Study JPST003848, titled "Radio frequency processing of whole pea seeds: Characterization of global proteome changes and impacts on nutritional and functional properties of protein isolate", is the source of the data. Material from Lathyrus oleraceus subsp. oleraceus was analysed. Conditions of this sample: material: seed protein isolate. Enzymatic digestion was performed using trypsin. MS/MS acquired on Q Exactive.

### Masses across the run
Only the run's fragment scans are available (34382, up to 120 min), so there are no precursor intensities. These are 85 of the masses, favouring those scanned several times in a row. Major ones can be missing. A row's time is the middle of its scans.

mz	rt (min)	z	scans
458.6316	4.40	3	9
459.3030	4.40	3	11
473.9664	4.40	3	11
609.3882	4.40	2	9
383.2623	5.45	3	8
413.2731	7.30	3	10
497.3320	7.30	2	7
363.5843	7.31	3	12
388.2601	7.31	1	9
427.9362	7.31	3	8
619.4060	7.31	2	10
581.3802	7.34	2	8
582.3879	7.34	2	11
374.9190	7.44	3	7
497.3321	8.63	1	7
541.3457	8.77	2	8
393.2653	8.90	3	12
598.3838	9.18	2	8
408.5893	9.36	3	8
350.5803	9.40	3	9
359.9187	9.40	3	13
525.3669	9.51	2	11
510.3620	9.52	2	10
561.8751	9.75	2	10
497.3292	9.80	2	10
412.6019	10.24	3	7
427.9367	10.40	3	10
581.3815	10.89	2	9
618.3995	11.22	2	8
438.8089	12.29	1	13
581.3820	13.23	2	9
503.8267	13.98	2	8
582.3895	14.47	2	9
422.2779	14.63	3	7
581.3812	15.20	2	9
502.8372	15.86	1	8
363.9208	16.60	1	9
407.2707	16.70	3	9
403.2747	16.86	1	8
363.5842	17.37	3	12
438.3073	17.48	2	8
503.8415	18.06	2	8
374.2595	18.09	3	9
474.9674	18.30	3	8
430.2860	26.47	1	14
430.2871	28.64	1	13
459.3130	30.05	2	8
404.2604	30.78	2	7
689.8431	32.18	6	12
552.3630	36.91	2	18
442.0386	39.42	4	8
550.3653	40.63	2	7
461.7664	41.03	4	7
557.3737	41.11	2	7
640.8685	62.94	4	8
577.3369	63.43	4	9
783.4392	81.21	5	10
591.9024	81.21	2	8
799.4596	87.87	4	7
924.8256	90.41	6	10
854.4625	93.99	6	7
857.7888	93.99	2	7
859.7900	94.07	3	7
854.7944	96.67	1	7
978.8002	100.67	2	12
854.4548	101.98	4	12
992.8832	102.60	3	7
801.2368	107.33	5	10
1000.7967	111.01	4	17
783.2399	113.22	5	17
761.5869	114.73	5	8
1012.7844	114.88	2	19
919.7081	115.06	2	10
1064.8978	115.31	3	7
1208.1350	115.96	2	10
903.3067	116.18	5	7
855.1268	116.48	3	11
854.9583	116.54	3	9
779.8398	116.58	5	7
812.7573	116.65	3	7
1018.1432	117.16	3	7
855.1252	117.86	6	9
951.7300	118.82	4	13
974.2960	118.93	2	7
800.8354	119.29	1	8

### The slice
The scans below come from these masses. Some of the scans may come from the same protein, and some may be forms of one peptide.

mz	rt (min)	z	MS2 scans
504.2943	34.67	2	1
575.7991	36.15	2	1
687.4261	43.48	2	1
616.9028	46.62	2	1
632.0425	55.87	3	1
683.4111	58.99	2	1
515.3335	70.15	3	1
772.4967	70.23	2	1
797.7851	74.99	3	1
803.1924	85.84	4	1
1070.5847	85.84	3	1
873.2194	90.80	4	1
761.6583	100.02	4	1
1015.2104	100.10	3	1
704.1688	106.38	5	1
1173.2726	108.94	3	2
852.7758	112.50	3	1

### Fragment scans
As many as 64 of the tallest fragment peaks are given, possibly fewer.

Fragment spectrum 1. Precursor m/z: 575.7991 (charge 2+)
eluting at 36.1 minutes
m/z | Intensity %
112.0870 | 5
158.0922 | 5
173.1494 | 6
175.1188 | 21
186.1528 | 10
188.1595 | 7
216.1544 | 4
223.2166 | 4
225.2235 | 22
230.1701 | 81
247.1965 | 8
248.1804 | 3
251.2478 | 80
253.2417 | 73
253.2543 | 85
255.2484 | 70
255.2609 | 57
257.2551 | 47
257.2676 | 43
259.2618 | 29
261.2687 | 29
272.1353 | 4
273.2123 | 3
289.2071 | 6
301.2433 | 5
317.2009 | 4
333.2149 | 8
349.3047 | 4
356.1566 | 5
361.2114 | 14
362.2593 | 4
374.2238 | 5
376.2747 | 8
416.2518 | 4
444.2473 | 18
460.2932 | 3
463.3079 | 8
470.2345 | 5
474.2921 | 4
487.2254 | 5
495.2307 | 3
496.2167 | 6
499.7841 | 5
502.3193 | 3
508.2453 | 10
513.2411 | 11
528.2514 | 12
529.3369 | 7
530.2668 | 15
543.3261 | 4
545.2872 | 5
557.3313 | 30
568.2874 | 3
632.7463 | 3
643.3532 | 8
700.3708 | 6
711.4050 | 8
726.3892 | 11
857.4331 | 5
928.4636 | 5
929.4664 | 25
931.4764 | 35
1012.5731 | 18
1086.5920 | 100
Best candidate: (tmt)-MM(ox)LPGSNR
How sure: 90%
Fragment assignments: 112.0870 -> immonium R-NH3 | 158.0922 -> y1-NH3+ | 175.1188 -> y1+ | 230.1701 -> tag ion | 272.1353 -> y2-NH3+ | 333.2149 -> a1+ | 361.2114 -> b1+ | 444.2473 -> b2-CH4SO+ | 508.2453 -> b2+ | 513.2411 -> y5-NH3+ | 530.2668 -> y5+ | 557.3313 -> b3-CH4SO+ | 643.3532 -> y6+ | 700.3708 -> b4-H2O+ | 711.4050 -> b5-CH4SO+ | 726.3892 -> y7-CH4SO+

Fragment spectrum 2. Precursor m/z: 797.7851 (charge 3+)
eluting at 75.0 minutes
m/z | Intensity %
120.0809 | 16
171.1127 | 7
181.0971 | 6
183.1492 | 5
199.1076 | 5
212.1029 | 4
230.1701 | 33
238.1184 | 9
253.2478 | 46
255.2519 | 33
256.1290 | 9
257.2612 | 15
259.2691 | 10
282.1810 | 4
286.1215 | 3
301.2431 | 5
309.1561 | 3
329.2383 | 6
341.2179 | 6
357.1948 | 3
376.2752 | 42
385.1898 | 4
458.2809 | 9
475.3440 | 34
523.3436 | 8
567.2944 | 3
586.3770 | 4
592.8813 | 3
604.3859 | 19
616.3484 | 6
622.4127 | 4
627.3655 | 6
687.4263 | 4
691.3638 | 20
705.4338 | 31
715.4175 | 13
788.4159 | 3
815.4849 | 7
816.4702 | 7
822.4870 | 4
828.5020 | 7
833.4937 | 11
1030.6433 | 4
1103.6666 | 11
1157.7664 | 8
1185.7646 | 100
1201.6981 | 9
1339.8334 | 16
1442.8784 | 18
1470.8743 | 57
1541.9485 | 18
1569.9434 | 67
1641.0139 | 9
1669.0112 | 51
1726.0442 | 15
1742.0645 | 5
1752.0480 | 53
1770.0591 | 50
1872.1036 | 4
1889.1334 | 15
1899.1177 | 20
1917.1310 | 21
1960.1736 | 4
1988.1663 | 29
Best candidate: (tmt)-M(ox)ISNPVNSTVPIAAEVFK(tmt)
How sure: 70%
Fragment assignments: 120.0809 -> immonium F | 230.1701 -> tag ion | 376.2752 -> y1+ | 523.3436 -> y2+ | 622.4127 -> y3+ | 627.3655 -> b4-CH4SO+ | 691.3638 -> b4+ | 788.4159 -> b5+ | 822.4870 -> y5+ | 1103.6666 -> y8+

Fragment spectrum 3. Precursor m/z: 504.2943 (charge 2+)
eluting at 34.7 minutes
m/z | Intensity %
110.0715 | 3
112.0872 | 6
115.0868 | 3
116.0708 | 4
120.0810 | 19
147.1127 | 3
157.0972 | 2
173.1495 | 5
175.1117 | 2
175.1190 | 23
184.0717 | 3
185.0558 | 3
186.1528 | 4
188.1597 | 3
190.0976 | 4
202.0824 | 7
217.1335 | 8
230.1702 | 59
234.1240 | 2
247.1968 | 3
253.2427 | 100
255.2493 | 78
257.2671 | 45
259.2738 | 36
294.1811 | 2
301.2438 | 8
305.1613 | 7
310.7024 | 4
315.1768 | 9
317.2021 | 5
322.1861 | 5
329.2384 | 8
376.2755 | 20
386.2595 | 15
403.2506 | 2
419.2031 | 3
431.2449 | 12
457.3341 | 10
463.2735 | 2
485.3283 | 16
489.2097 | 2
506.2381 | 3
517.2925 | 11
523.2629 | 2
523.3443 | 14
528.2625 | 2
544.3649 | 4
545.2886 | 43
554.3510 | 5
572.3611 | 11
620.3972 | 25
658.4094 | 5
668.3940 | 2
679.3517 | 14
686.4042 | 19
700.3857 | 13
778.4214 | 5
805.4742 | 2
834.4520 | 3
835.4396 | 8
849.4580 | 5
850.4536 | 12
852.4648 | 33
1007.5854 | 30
Best candidate: (tmt)-VGVSNFR
How sure: 99%
Fragment assignments: 112.0872 -> immonium R-NH3 | 120.0810 -> immonium F | 175.1190 -> y1+ | 230.1702 -> tag ion | 301.2438 -> a1+ | 305.1613 -> y2-NH3+ | 322.1861 -> y2+ | 329.2384 -> b1+ | 386.2595 -> b2+ | 419.2031 -> y3-NH3+ | 457.3341 -> a3+ | 485.3283 -> b3+ | 506.2381 -> y4-NH3+ | 523.2629 -> y4+ | 544.3649 -> a4+ | 554.3510 -> b4-H2O+ | 572.3611 -> b4+ | 658.4094 -> a5+ | 668.3940 -> b5-H2O+ | 679.3517 -> y6+ | 686.4042 -> b5+ | 1007.5854 -> precursor+

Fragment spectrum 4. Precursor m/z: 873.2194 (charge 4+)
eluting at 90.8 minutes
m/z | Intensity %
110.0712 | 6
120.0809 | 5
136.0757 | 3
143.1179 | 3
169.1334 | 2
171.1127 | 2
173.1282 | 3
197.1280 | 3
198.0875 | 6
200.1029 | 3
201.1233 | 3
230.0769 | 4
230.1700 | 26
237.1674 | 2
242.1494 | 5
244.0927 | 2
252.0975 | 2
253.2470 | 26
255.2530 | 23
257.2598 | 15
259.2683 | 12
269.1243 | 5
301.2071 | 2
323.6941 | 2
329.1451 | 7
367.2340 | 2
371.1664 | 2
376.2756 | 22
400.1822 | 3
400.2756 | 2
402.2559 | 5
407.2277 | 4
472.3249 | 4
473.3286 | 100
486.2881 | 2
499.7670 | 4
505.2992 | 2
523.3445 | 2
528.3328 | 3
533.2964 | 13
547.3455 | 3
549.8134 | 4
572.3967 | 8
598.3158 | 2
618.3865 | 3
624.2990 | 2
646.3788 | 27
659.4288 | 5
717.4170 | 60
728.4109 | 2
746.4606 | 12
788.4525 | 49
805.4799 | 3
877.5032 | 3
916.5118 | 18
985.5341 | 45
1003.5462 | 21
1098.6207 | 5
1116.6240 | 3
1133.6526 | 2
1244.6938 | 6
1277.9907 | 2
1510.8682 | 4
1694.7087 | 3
Best candidate: (tmt)-ATMLAAQSIQLGINDVVVAGGMENMSSVPK(tmt)
How sure: 99%
Fragment assignments: 143.1179 -> internal LG-CO | 169.1334 -> internal VP-CO | 171.1127 -> internal LG | 173.1282 -> internal SI-CO | 197.1280 -> internal VP | 200.1029 -> internal AQ | 201.1233 -> internal SI | 230.0769 -> internal ND | 230.1700 -> tag ion | 237.1674 -> y2++ | 242.1494 -> internal IQ | 244.0927 -> internal EN | 301.2071 -> b1+ | 329.1451 -> internal NDV | 376.2756 -> y1+ | 400.1822 -> internal GIND | 402.2559 -> b2+ | 473.3286 -> y2+ | 505.2992 -> a3+ | 533.2964 -> b3+ | 572.3967 -> y3+ | 618.3865 -> a4+ | 646.3788 -> b4+ | 659.4288 -> y4+ | 717.4170 -> b5+ | 746.4606 -> y5+ | 788.4525 -> b6+ | 877.5032 -> y6+ | 916.5118 -> b7+ | 985.5341 -> b8-H2O+ | 1003.5462 -> b8+ | 1098.6207 -> b9-H2O+ | 1116.6240 -> b9+ | 1244.6938 -> b10+

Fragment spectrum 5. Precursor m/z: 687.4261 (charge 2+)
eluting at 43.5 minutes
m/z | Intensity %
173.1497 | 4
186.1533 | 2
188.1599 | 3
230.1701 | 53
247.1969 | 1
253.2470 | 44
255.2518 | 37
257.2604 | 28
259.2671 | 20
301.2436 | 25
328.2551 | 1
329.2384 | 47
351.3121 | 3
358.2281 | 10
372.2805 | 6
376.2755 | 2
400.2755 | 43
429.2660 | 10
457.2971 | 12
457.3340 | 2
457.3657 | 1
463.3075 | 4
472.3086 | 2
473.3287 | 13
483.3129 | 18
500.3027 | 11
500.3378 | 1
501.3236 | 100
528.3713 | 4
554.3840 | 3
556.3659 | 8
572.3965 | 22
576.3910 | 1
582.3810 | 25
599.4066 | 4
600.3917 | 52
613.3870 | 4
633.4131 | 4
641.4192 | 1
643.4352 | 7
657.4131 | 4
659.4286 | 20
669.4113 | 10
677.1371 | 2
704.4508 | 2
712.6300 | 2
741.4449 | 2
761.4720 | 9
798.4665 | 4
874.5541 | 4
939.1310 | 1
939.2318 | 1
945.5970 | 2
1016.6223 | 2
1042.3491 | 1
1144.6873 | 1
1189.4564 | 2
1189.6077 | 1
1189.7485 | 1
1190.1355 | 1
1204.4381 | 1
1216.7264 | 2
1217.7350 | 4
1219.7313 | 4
Best candidate: (tmt)-QAALGAGLSK(tmt)
How sure: 90%
Fragment assignments: 230.1701 -> tag ion | 358.2281 -> b1+ | 376.2755 -> y1+ | 429.2660 -> b2+ | 463.3075 -> y2+ | 472.3086 -> a3+ | 500.3027 -> b3+ | 576.3910 -> y3+ | 613.3870 -> b4+ | 633.4131 -> y4+ | 704.4508 -> y5+ | 741.4449 -> b6+ | 761.4720 -> y6+ | 798.4665 -> b7+ | 874.5541 -> y7+ | 945.5970 -> y8+ | 1016.6223 -> y9+

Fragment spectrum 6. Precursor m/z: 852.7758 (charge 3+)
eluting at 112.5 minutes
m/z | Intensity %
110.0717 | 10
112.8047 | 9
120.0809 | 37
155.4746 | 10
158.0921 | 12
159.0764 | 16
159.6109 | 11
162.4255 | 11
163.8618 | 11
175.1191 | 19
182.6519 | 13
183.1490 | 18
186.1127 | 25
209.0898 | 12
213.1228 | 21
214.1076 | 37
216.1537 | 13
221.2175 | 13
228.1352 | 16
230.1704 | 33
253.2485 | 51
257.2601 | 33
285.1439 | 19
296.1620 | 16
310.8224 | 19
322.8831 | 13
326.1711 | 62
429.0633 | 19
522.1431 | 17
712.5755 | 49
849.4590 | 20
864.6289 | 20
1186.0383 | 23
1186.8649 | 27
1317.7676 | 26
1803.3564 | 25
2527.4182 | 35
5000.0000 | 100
Best candidate: none found

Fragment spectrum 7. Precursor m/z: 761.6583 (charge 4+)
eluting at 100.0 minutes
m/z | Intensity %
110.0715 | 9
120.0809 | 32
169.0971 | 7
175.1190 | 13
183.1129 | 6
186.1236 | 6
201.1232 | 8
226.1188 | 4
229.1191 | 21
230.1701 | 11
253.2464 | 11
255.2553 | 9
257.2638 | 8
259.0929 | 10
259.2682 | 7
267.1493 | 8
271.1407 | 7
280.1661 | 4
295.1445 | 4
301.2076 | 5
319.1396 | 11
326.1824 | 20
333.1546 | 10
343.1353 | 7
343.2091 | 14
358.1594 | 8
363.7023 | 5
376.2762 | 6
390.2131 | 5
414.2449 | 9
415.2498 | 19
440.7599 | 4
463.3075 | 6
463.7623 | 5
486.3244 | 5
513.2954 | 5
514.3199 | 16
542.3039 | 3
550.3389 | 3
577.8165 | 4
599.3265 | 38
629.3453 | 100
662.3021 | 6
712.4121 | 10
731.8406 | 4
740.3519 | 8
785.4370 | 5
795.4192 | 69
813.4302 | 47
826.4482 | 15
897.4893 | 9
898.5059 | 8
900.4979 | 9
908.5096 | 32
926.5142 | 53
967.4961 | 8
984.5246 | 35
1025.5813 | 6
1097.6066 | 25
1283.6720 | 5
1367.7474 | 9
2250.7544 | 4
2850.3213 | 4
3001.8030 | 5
Best candidate: (tmt)-ANVDPSLVEEVFFGNVLSANLGQAPAR
How sure: 99%
Fragment assignments: 120.0809 -> immonium F | 169.0971 -> internal AP | 175.1190 -> y1+ | 183.1129 -> internal SL-H2O | 201.1232 -> internal SL | 229.1191 -> internal VE | 230.1701 -> tag ion | 259.0929 -> internal EE | 267.1493 -> internal FF-CO | 271.1407 -> internal GNV | 295.1445 -> internal FF | 301.2076 -> b1+ | 319.1396 -> internal FGN | 326.1824 -> y3-NH3+ | 343.2091 -> y3+ | 358.1594 -> internal VEE | 414.2449 -> y4+ | 415.2498 -> b2+ | 486.3244 -> a3+ | 514.3199 -> b3+ | 542.3039 -> y5+ | 599.3265 -> y6+ | 629.3453 -> b4+ | 712.4121 -> y7+ | 785.4370 -> a6+ | 795.4192 -> b6-H2O+ | 813.4302 -> b6+ | 826.4482 -> y8+ | 897.4893 -> y9+ | 908.5096 -> b7-H2O+ | 926.5142 -> b7+ | 967.4961 -> y10-NH3+ | 984.5246 -> y10+ | 1025.5813 -> b8+ | 1097.6066 -> y11+ | 1283.6720 -> b10+ | 1367.7474 -> y14+

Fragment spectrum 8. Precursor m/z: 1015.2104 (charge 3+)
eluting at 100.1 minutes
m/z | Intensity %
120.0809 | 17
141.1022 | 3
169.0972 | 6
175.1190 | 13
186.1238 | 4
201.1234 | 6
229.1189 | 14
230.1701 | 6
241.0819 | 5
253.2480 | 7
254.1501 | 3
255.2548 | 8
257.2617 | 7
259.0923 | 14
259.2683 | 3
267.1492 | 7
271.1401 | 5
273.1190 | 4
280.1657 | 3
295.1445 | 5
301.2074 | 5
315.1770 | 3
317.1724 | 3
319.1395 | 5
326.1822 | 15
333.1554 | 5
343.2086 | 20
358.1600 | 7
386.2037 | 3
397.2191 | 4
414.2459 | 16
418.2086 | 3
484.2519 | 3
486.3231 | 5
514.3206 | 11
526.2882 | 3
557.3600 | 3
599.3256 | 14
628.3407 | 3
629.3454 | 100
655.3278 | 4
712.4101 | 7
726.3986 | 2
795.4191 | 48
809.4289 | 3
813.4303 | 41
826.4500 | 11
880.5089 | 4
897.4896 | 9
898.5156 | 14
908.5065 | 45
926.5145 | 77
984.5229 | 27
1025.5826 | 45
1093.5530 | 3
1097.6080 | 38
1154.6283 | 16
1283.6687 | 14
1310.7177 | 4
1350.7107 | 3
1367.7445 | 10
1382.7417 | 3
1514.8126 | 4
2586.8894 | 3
Same neutral mass as scan 7, at another charge and at about the same time. The peaks in common include that scan's y4+, y6+, y7+, y8+, y9+, y10+, y11+ and y14+.
Best candidate: (tmt)-ANVDPSLVEEVFFGNVLSANLGQAPAR
How sure: 99%
Fragment assignments: 120.0809 -> immonium F | 141.1022 -> internal AP-CO | 169.0972 -> internal AP | 175.1190 -> y1+ | 201.1234 -> internal SL | 229.1189 -> internal VE | 230.1701 -> tag ion | 241.0819 -> internal EE-H2O | 259.0923 -> internal EE | 267.1492 -> internal FF-CO | 271.1401 -> internal GNV | 273.1190 -> internal SAN | 295.1445 -> internal FF | 301.2074 -> b1+ | 319.1395 -> internal FGN | 326.1822 -> y3-NH3+ | 343.2086 -> y3+ | 358.1600 -> internal VEE | 386.2037 -> internal LSAN | 397.2191 -> y4-NH3+ | 414.2459 -> y4+ | 418.2086 -> internal FGNV | 484.2519 -> y10-NH3++ | 486.3231 -> a3+ | 514.3206 -> b3+ | 526.2882 -> internal PSLVE | 599.3256 -> y6+ | 629.3454 -> b4+ | 655.3278 -> internal PSLVEE | 712.4101 -> y7+ | 726.3986 -> b5+ | 795.4191 -> b6-H2O+ | 809.4289 -> y8-NH3+ | 813.4303 -> b6+ | 826.4500 -> y8+ | 897.4896 -> y9+ | 898.5156 -> a7+ | 908.5065 -> b7-H2O+ | 926.5145 -> b7+ | 984.5229 -> y10+ | 1025.5826 -> b8+ | 1097.6080 -> y11+ | 1154.6283 -> b9+ | 1283.6687 -> b10+ | 1310.7177 -> y13+ | 1350.7107 -> y14-NH3+ | 1367.7445 -> y14+ | 1382.7417 -> b11+ | 1514.8126 -> y15+

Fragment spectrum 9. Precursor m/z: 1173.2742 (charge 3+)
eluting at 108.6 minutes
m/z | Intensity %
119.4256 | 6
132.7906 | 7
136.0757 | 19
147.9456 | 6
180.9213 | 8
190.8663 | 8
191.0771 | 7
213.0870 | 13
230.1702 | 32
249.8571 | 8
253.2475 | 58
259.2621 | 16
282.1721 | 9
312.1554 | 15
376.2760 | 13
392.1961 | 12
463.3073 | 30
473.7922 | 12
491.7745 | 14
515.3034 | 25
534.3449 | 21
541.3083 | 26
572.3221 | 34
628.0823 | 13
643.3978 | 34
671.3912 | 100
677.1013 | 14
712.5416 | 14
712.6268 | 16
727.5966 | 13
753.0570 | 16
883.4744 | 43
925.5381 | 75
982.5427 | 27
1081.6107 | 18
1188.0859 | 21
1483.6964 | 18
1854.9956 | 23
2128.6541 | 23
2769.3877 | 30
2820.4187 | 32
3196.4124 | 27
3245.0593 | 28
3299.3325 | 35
Best candidate: [+229.1629]-GLN[+0.9840]GVPDVVEC[+45.9877]SYVQSNIISELPFFASK[+229.1629]
How sure: 85%
Fragment assignments: 136.0757 -> immonium Y | 213.0870 -> internal PD | 230.1702 -> tag ion | 312.1554 -> internal VPD | 376.2760 -> y1+ | 392.1961 -> internal PFF | 463.3073 -> y2+ | 515.3034 -> b3+ | 534.3449 -> y3+ | 572.3221 -> b4+ | 643.3978 -> a5+ | 671.3912 -> b5+ | 883.4744 -> b7+ | 925.5381 -> y6+ | 982.5427 -> b8+ | 1081.6107 -> b9+

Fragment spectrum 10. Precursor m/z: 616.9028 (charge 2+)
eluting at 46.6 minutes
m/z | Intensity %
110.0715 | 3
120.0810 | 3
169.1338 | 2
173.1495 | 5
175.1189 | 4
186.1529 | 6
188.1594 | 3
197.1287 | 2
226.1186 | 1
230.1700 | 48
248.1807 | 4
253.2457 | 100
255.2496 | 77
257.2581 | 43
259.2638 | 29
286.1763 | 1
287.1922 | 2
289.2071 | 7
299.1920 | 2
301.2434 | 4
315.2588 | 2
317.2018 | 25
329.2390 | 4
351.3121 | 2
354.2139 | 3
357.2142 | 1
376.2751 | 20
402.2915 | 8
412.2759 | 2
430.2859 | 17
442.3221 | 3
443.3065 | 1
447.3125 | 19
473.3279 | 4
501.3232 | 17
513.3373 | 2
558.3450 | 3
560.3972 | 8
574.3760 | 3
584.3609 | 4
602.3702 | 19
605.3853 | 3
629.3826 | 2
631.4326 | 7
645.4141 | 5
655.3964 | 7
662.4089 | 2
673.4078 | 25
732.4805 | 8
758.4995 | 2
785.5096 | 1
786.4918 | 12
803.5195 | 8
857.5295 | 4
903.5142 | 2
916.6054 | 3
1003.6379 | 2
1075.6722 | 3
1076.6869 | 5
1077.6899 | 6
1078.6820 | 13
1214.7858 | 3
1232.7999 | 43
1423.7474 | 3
Best candidate: (tmt)-SLATAIAK(tmt)
How sure: 99%
Fragment assignments: 230.1700 -> tag ion | 286.1763 -> internal LAT | 289.2071 -> a1+ | 317.2018 -> b1+ | 357.2142 -> internal LATA | 376.2751 -> y1+ | 402.2915 -> a2+ | 412.2759 -> b2-H2O+ | 430.2859 -> b2+ | 447.3125 -> y2+ | 473.3279 -> a3+ | 501.3232 -> b3+ | 560.3972 -> y3+ | 574.3760 -> a4+ | 584.3609 -> b4-H2O+ | 602.3702 -> b4+ | 631.4326 -> y4+ | 645.4141 -> a5+ | 655.3964 -> b5-H2O+ | 673.4078 -> b5+ | 732.4805 -> y5+ | 758.4995 -> a6+ | 785.5096 -> y6-H2O+ | 786.4918 -> b6+ | 803.5195 -> y6+ | 857.5295 -> b7+ | 916.6054 -> y7+ | 1232.7999 -> precursor+

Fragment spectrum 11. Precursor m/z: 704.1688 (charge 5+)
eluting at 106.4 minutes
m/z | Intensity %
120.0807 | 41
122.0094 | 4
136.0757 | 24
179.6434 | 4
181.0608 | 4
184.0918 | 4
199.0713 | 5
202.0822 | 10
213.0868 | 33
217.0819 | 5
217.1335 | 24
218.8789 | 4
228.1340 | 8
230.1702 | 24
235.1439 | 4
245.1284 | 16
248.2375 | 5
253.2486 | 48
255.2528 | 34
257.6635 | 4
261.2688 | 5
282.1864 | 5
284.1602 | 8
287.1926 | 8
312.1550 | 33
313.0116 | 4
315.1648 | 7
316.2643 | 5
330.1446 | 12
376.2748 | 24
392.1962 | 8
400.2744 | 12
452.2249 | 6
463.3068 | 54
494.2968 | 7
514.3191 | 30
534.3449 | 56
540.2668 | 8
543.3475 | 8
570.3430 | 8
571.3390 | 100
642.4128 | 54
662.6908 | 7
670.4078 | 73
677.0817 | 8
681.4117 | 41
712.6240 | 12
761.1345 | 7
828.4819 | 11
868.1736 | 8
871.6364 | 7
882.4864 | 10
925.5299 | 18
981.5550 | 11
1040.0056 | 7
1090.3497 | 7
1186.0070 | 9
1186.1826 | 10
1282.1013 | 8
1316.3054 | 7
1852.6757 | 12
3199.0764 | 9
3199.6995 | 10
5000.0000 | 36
Relative to scan 9, this peptide measures about 0.99 Da lighter. Shared peaks include that scan's y1+, y2+, y3+ and y6+. Shifted by that mass: that scan's b3+ to 514.3191, b4+ to 571.3390, b5+ to 670.4078, b7+ to 882.4864, b8+ to 981.5550.
Best candidate: [+229.1629]-GLNGVPDVVEC[+45.9877]SYVQSNIISELPFFASK[+229.1629]
How sure: 90%
Fragment assignments: 120.0807 -> immonium F | 136.0757 -> immonium Y | 199.0713 -> internal SE-H2O | 202.0822 -> internal SN | 213.0868 -> internal PD | 217.0819 -> internal SE | 217.1335 -> internal PF-CO | 228.1340 -> internal LN | 230.1702 -> tag ion | 245.1284 -> internal PF | 287.1926 -> b1+ | 312.1550 -> internal VPD | 315.1648 -> internal VQS | 376.2748 -> y1+ | 392.1962 -> internal PFF | 400.2744 -> b2+ | 463.3068 -> y2+ | 514.3191 -> b3+ | 534.3449 -> y3+ | 540.2668 -> internal PDVVE | 543.3475 -> a4+ | 571.3390 -> b4+ | 642.4128 -> a5+ | 670.4078 -> b5+ | 681.4117 -> y4+ | 828.4819 -> y5+ | 882.4864 -> b7+ | 925.5299 -> y6+ | 981.5550 -> b8+

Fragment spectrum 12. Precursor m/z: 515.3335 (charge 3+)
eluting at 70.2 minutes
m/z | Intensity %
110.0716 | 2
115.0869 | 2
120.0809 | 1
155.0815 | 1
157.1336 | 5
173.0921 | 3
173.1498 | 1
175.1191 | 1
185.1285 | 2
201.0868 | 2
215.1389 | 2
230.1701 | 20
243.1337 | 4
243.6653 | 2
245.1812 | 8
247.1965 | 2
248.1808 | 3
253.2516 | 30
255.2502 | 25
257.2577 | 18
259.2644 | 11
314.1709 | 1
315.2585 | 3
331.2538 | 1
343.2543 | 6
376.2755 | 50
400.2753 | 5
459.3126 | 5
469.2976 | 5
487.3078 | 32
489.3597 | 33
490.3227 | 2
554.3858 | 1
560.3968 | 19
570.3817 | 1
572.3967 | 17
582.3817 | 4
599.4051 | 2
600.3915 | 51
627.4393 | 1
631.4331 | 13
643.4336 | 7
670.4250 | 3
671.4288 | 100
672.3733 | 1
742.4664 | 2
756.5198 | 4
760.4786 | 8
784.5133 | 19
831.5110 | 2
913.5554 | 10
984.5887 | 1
Best candidate: (tmt)-LGSIAIEAALK(tmt)
How sure: 99%
Fragment assignments: 157.1336 -> internal IA-CO | 173.0921 -> internal EA-CO | 185.1285 -> internal IA | 201.0868 -> internal EA | 215.1389 -> internal IE-CO | 230.1701 -> tag ion | 243.1337 -> internal IE | 245.1812 -> y2++ | 314.1709 -> internal AIE | 315.2585 -> a1+ | 343.2543 -> b1+ | 376.2755 -> y1+ | 400.2753 -> b2+ | 459.3126 -> a3+ | 469.2976 -> b3-H2O+ | 487.3078 -> b3+ | 489.3597 -> y2+ | 560.3968 -> y3+ | 572.3967 -> a4+ | 582.3817 -> b4-H2O+ | 600.3915 -> b4+ | 631.4331 -> y4+ | 643.4336 -> a5+ | 671.4288 -> b5+ | 742.4664 -> y5-H2O+ | 756.5198 -> a6+ | 760.4786 -> y5+ | 784.5133 -> b6+ | 913.5554 -> b7+ | 984.5887 -> b8+

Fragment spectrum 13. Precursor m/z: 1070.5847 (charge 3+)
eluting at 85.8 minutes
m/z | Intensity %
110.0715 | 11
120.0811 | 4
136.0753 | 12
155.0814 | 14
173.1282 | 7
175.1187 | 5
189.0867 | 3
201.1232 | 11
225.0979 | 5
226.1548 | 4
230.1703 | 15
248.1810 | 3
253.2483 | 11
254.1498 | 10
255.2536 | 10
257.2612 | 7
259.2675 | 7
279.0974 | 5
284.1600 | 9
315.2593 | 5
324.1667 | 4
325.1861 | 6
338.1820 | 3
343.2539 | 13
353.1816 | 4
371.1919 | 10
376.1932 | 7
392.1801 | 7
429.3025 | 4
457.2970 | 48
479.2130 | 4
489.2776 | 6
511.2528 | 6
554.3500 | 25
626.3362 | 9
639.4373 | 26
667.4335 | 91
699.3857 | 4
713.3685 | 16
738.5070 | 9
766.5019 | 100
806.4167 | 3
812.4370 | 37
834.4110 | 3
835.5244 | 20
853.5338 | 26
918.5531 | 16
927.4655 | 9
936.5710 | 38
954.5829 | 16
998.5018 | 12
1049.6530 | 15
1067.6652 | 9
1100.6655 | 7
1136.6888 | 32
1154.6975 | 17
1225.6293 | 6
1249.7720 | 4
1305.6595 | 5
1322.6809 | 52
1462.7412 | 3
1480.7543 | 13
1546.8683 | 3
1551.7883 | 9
Best candidate: (tmt)-LNPLVSTLSLYDIAGTPGVAADVSHINSR
How sure: 99%
Fragment assignments: 110.0715 -> immonium H | 136.0753 -> immonium Y | 155.0814 -> internal PG | 173.1282 -> internal LS-CO | 175.1187 -> y1+ | 189.0867 -> internal ST | 201.1232 -> internal LS | 225.0979 -> internal SH | 230.1703 -> tag ion | 254.1498 -> internal PGV | 279.0974 -> internal YD | 315.2593 -> a1+ | 324.1667 -> internal VSH | 325.1861 -> internal NPL | 338.1820 -> internal SHI | 343.2539 -> b1+ | 376.1932 -> y3+ | 392.1801 -> internal LYD | 429.3025 -> a2+ | 457.2970 -> b2+ | 479.2130 -> internal SLYD | 489.2776 -> y4+ | 511.2528 -> internal PGVAAD | 554.3500 -> b3+ | 626.3362 -> y5+ | 639.4373 -> a4+ | 667.4335 -> b4+ | 713.3685 -> y6+ | 738.5070 -> a5+ | 766.5019 -> b5+ | 812.4370 -> y7+ | 835.5244 -> b6-H2O+ | 853.5338 -> b6+ | 927.4655 -> y8+ | 936.5710 -> b7-H2O+ | 954.5829 -> b7+ | 998.5018 -> y9+ | 1049.6530 -> b8-H2O+ | 1067.6652 -> b8+ | 1136.6888 -> b9-H2O+ | 1154.6975 -> b9+ | 1225.6293 -> y12+ | 1249.7720 -> b10-H2O+ | 1305.6595 -> y13-NH3+ | 1322.6809 -> y13+ | 1462.7412 -> y15-H2O+ | 1480.7543 -> y15+ | 1551.7883 -> y16+

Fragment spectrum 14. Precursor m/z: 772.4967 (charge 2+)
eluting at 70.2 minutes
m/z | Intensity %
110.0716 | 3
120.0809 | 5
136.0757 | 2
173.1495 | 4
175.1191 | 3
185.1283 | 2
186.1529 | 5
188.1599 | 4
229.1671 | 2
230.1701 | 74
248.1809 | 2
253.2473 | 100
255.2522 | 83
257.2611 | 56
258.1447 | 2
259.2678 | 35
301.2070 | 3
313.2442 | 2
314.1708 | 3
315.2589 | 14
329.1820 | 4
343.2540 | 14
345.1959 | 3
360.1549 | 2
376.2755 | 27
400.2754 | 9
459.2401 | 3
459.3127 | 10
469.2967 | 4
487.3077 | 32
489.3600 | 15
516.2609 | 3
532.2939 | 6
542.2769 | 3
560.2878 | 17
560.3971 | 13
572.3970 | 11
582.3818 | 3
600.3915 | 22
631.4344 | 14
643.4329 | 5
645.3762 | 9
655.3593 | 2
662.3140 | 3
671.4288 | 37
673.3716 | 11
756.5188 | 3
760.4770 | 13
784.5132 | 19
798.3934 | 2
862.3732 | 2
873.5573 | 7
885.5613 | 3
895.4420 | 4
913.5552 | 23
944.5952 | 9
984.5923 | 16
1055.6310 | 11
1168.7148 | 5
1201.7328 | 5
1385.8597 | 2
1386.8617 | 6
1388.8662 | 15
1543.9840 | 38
The same neutral mass as scan 12, at another charge and at about the same time. The peaks in common include scan 12's b6+, b7+, b8+, y1+, y2+, y3+, y4+ and y5+.
Best candidate: (tmt)-LGSIAIEAALK(tmt)
How sure: 99%
Fragment assignments: 230.1701 -> tag ion | 258.1447 -> internal GSI | 314.1708 -> internal AIE | 315.2589 -> a1+ | 329.1820 -> internal GSIA | 343.2540 -> b1+ | 376.2755 -> y1+ | 400.2754 -> b2+ | 459.3127 -> a3+ | 469.2967 -> b3-H2O+ | 487.3077 -> b3+ | 489.3600 -> y2+ | 560.3971 -> y3+ | 572.3970 -> a4+ | 582.3818 -> b4-H2O+ | 600.3915 -> b4+ | 631.4344 -> y4+ | 643.4329 -> a5+ | 671.4288 -> b5+ | 756.5188 -> a6+ | 760.4770 -> y5+ | 784.5132 -> b6+ | 873.5573 -> y6+ | 885.5613 -> a7+ | 913.5552 -> b7+ | 944.5952 -> y7+ | 984.5923 -> b8+ | 1055.6310 -> b9+ | 1168.7148 -> b10+ | 1201.7328 -> y10+ | 1543.9840 -> precursor+

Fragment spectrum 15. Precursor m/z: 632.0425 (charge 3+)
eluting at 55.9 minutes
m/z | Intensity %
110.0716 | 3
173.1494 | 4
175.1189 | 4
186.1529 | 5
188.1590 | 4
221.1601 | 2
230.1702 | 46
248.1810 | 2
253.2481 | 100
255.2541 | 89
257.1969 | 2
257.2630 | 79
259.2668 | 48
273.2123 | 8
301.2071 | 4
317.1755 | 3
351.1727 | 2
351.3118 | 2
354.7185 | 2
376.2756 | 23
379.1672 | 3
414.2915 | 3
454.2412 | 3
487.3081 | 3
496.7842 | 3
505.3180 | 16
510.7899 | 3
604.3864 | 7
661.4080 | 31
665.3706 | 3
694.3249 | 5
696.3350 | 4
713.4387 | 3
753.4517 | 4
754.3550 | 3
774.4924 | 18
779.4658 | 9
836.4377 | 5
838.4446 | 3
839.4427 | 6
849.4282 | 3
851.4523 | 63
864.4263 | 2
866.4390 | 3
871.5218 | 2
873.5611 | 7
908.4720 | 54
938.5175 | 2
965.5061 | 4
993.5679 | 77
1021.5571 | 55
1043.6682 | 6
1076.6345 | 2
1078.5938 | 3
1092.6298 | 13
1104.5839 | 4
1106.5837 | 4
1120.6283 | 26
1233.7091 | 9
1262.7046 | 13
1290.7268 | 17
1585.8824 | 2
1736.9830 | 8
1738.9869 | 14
Best candidate: [+229.1629]-C[+45.9877]K[+229.1629]DGIVLGVEK[+229.1629]
How sure: 90%
Fragment assignments: 230.1702 -> tag ion | 351.1727 -> a1+ | 376.2756 -> y1+ | 379.1672 -> b1+ | 487.3081 -> y2-H2O+ | 505.3180 -> y2+ | 604.3864 -> y3+ | 661.4080 -> y4+ | 774.4924 -> y5+ | 851.4523 -> b3+ | 873.5611 -> y6+ | 908.4720 -> b4+ | 993.5679 -> a5+ | 1021.5571 -> b5+ | 1043.6682 -> y8+ | 1092.6298 -> a6+ | 1120.6283 -> b6+ | 1233.7091 -> b7+ | 1290.7268 -> b8+

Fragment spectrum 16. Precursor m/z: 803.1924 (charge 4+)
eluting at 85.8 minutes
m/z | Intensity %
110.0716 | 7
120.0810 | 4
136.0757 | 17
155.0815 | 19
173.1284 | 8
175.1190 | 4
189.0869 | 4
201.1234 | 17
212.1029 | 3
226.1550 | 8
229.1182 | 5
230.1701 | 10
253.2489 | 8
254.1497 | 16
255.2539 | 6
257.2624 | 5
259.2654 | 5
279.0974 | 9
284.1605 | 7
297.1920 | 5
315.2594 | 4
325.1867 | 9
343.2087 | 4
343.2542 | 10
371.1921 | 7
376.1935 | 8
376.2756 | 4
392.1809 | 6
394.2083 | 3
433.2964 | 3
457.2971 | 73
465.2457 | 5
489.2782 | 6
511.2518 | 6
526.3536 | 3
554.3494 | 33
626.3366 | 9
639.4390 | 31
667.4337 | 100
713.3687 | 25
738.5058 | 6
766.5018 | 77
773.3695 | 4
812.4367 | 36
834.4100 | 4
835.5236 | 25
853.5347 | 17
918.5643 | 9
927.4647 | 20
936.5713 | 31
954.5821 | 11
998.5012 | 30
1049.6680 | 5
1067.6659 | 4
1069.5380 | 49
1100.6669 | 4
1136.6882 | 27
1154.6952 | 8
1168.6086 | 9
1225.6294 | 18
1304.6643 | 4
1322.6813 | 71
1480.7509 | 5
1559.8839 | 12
The same neutral mass as scan 13, at another charge and at about the same time. Shared peaks include scan 13's y5+, y6+, y7+, y8+, y9+, y12+, y13+ and y15+.
Best candidate: (tmt)-LNPLVSTLSLYDIAGTPGVAADVSHINSR
How sure: 99%
Fragment assignments: 110.0716 -> immonium H | 136.0757 -> immonium Y | 155.0815 -> internal PG | 173.1284 -> internal LS-CO | 175.1190 -> y1+ | 189.0869 -> internal ST | 201.1234 -> internal LS | 212.1029 -> internal NP | 229.1182 -> internal DI | 230.1701 -> tag ion | 254.1497 -> internal PGV | 279.0974 -> internal YD | 315.2594 -> a1+ | 325.1867 -> internal NPL | 343.2542 -> b1+ | 376.1935 -> y3+ | 392.1809 -> internal LYD | 457.2971 -> b2+ | 489.2782 -> y4+ | 511.2518 -> internal PGVAAD | 526.3536 -> a3+ | 554.3494 -> b3+ | 626.3366 -> y5+ | 639.4390 -> a4+ | 667.4337 -> b4+ | 713.3687 -> y6+ | 738.5058 -> a5+ | 766.5018 -> b5+ | 812.4367 -> y7+ | 835.5236 -> b6-H2O+ | 853.5347 -> b6+ | 927.4647 -> y8+ | 936.5713 -> b7-H2O+ | 954.5821 -> b7+ | 998.5012 -> y9+ | 1067.6659 -> b8+ | 1069.5380 -> y10+ | 1136.6882 -> b9-H2O+ | 1154.6952 -> b9+ | 1168.6086 -> y11+ | 1225.6294 -> y12+ | 1304.6643 -> y13-H2O+ | 1322.6813 -> y13+ | 1480.7509 -> y15+

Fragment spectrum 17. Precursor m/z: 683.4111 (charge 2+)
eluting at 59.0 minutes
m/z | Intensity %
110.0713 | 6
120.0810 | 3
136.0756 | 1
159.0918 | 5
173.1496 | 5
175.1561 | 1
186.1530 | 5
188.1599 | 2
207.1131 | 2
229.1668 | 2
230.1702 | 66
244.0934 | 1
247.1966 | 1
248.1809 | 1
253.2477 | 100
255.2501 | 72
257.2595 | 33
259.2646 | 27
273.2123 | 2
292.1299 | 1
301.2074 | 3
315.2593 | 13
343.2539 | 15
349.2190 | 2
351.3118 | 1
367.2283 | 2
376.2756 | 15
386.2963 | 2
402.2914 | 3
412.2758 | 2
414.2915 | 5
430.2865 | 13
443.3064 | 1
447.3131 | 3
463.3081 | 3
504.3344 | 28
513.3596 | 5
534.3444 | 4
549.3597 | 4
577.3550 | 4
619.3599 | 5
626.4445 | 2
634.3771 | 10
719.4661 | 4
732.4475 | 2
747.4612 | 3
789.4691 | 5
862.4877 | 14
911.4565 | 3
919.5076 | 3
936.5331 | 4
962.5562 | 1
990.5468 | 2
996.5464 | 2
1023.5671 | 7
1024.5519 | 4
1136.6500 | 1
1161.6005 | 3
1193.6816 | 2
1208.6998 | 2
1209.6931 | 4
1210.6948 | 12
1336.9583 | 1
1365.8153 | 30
Best candidate: (tmt)-LSFGLDGAK(tmt)
How sure: 99%
Fragment assignments: 120.0810 -> immonium F | 230.1702 -> tag ion | 244.0934 -> internal DGA | 292.1299 -> internal SFG | 315.2593 -> a1+ | 343.2539 -> b1+ | 376.2756 -> y1+ | 402.2914 -> a2+ | 412.2758 -> b2-H2O+ | 430.2865 -> b2+ | 447.3131 -> y2+ | 504.3344 -> y3+ | 549.3597 -> a3+ | 577.3550 -> b3+ | 619.3599 -> y4+ | 634.3771 -> b4+ | 719.4661 -> a5+ | 732.4475 -> y5+ | 747.4612 -> b5+ | 789.4691 -> y6+ | 862.4877 -> b6+ | 919.5076 -> b7+ | 936.5331 -> y7+ | 962.5562 -> a8+ | 990.5468 -> b8+ | 1023.5671 -> y8+ | 1365.8153 -> precursor+

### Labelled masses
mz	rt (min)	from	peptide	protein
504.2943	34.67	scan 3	(tmt)-VGVSNFR	Coatomer subunit gamma (A0A9D4ZWN5)
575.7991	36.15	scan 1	(tmt)-MM(ox)LPGSNR	Proteasome subunit alpha type (A0A9D5BHA0)
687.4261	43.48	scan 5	(tmt)-QAALGAGLSK(tmt)	Aspartate transaminase aat1 (A0A9D4Y404)
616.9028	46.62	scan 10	(tmt)-SLATAIAK(tmt)	Malate dehydrogenase (A0A9D5AQ33)
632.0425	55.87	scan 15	[+229.1629]-C[+45.9877]K[+229.1629]DGIVLGVEK[+229.1629]	Proteasome subunit alpha type (A0A9D5BHA0)
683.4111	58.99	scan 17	(tmt)-LSFGLDGAK(tmt)	Coatomer subunit gamma (A0A9D4ZWN5)
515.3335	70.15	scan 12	(tmt)-LGSIAIEAALK(tmt)	Aspartate transaminase aat1 (A0A9D4Y404)
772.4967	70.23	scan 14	(tmt)-LGSIAIEAALK(tmt)	Aspartate transaminase aat1 (A0A9D4Y404)
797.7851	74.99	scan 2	(tmt)-M(ox)ISNPVNSTVPIAAEVFK(tmt) (uncertain)	Malate dehydrogenase (A0A9D5AQ33), if the peptide is right
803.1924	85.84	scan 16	(tmt)-LNPLVSTLSLYDIAGTPGVAADVSHINSR	Malate dehydrogenase (A0A9D5AQ33)
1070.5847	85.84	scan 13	(tmt)-LNPLVSTLSLYDIAGTPGVAADVSHINSR	Malate dehydrogenase (A0A9D5AQ33)
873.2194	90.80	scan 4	(tmt)-ATMLAAQSIQLGINDVVVAGGMENMSSVPK(tmt)	Aspartate transaminase aat1 (A0A9D4Y404)
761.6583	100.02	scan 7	(tmt)-ANVDPSLVEEVFFGNVLSANLGQAPAR	Aspartate transaminase aat1 (A0A9D4Y404)
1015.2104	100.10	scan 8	(tmt)-ANVDPSLVEEVFFGNVLSANLGQAPAR	Aspartate transaminase aat1 (A0A9D4Y404)
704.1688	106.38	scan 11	[+229.1629]-GLNGVPDVVEC[+45.9877]SYVQSNIISELPFFASK[+229.1629]	Malate dehydrogenase (A0A9D5AQ33)
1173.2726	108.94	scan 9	[+229.1629]-GLN[+0.9840]GVPDVVEC[+45.9877]SYVQSNIISELPFFASK[+229.1629]	Malate dehydrogenase (A0A9D5AQ33)
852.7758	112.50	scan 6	not assigned	-

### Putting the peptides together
- Scans 1 and 15: 2 peptides of Proteasome subunit alpha type (KIW84_012258, A0A9D5BHA0). These scans cover residues 65-75 and 81-88 of its 272 residues.
- Scans 3 and 17: 2 peptides of Coatomer subunit gamma (KIW84_074296, A0A9D4ZWN5). These scans cover residues 773-779 and 850-858 of its 884 residues.
- Scans 4, 5, 7, 8, 12 and 14: 4 peptides of Aspartate transaminase aat1 (KIW84_020062, A0A9D4Y404). These scans cover residues 41-51, 53-89 and 106-135 of its 406 residues.
- Scans 9, 10, 11, 13 and 16: 3 peptides of Malate dehydrogenase (KIW84_044187, A0A9D5AQ33). These scans cover residues 88-116, 165-172 and 307-334 of its 379 residues. Scan 2 may belong here too.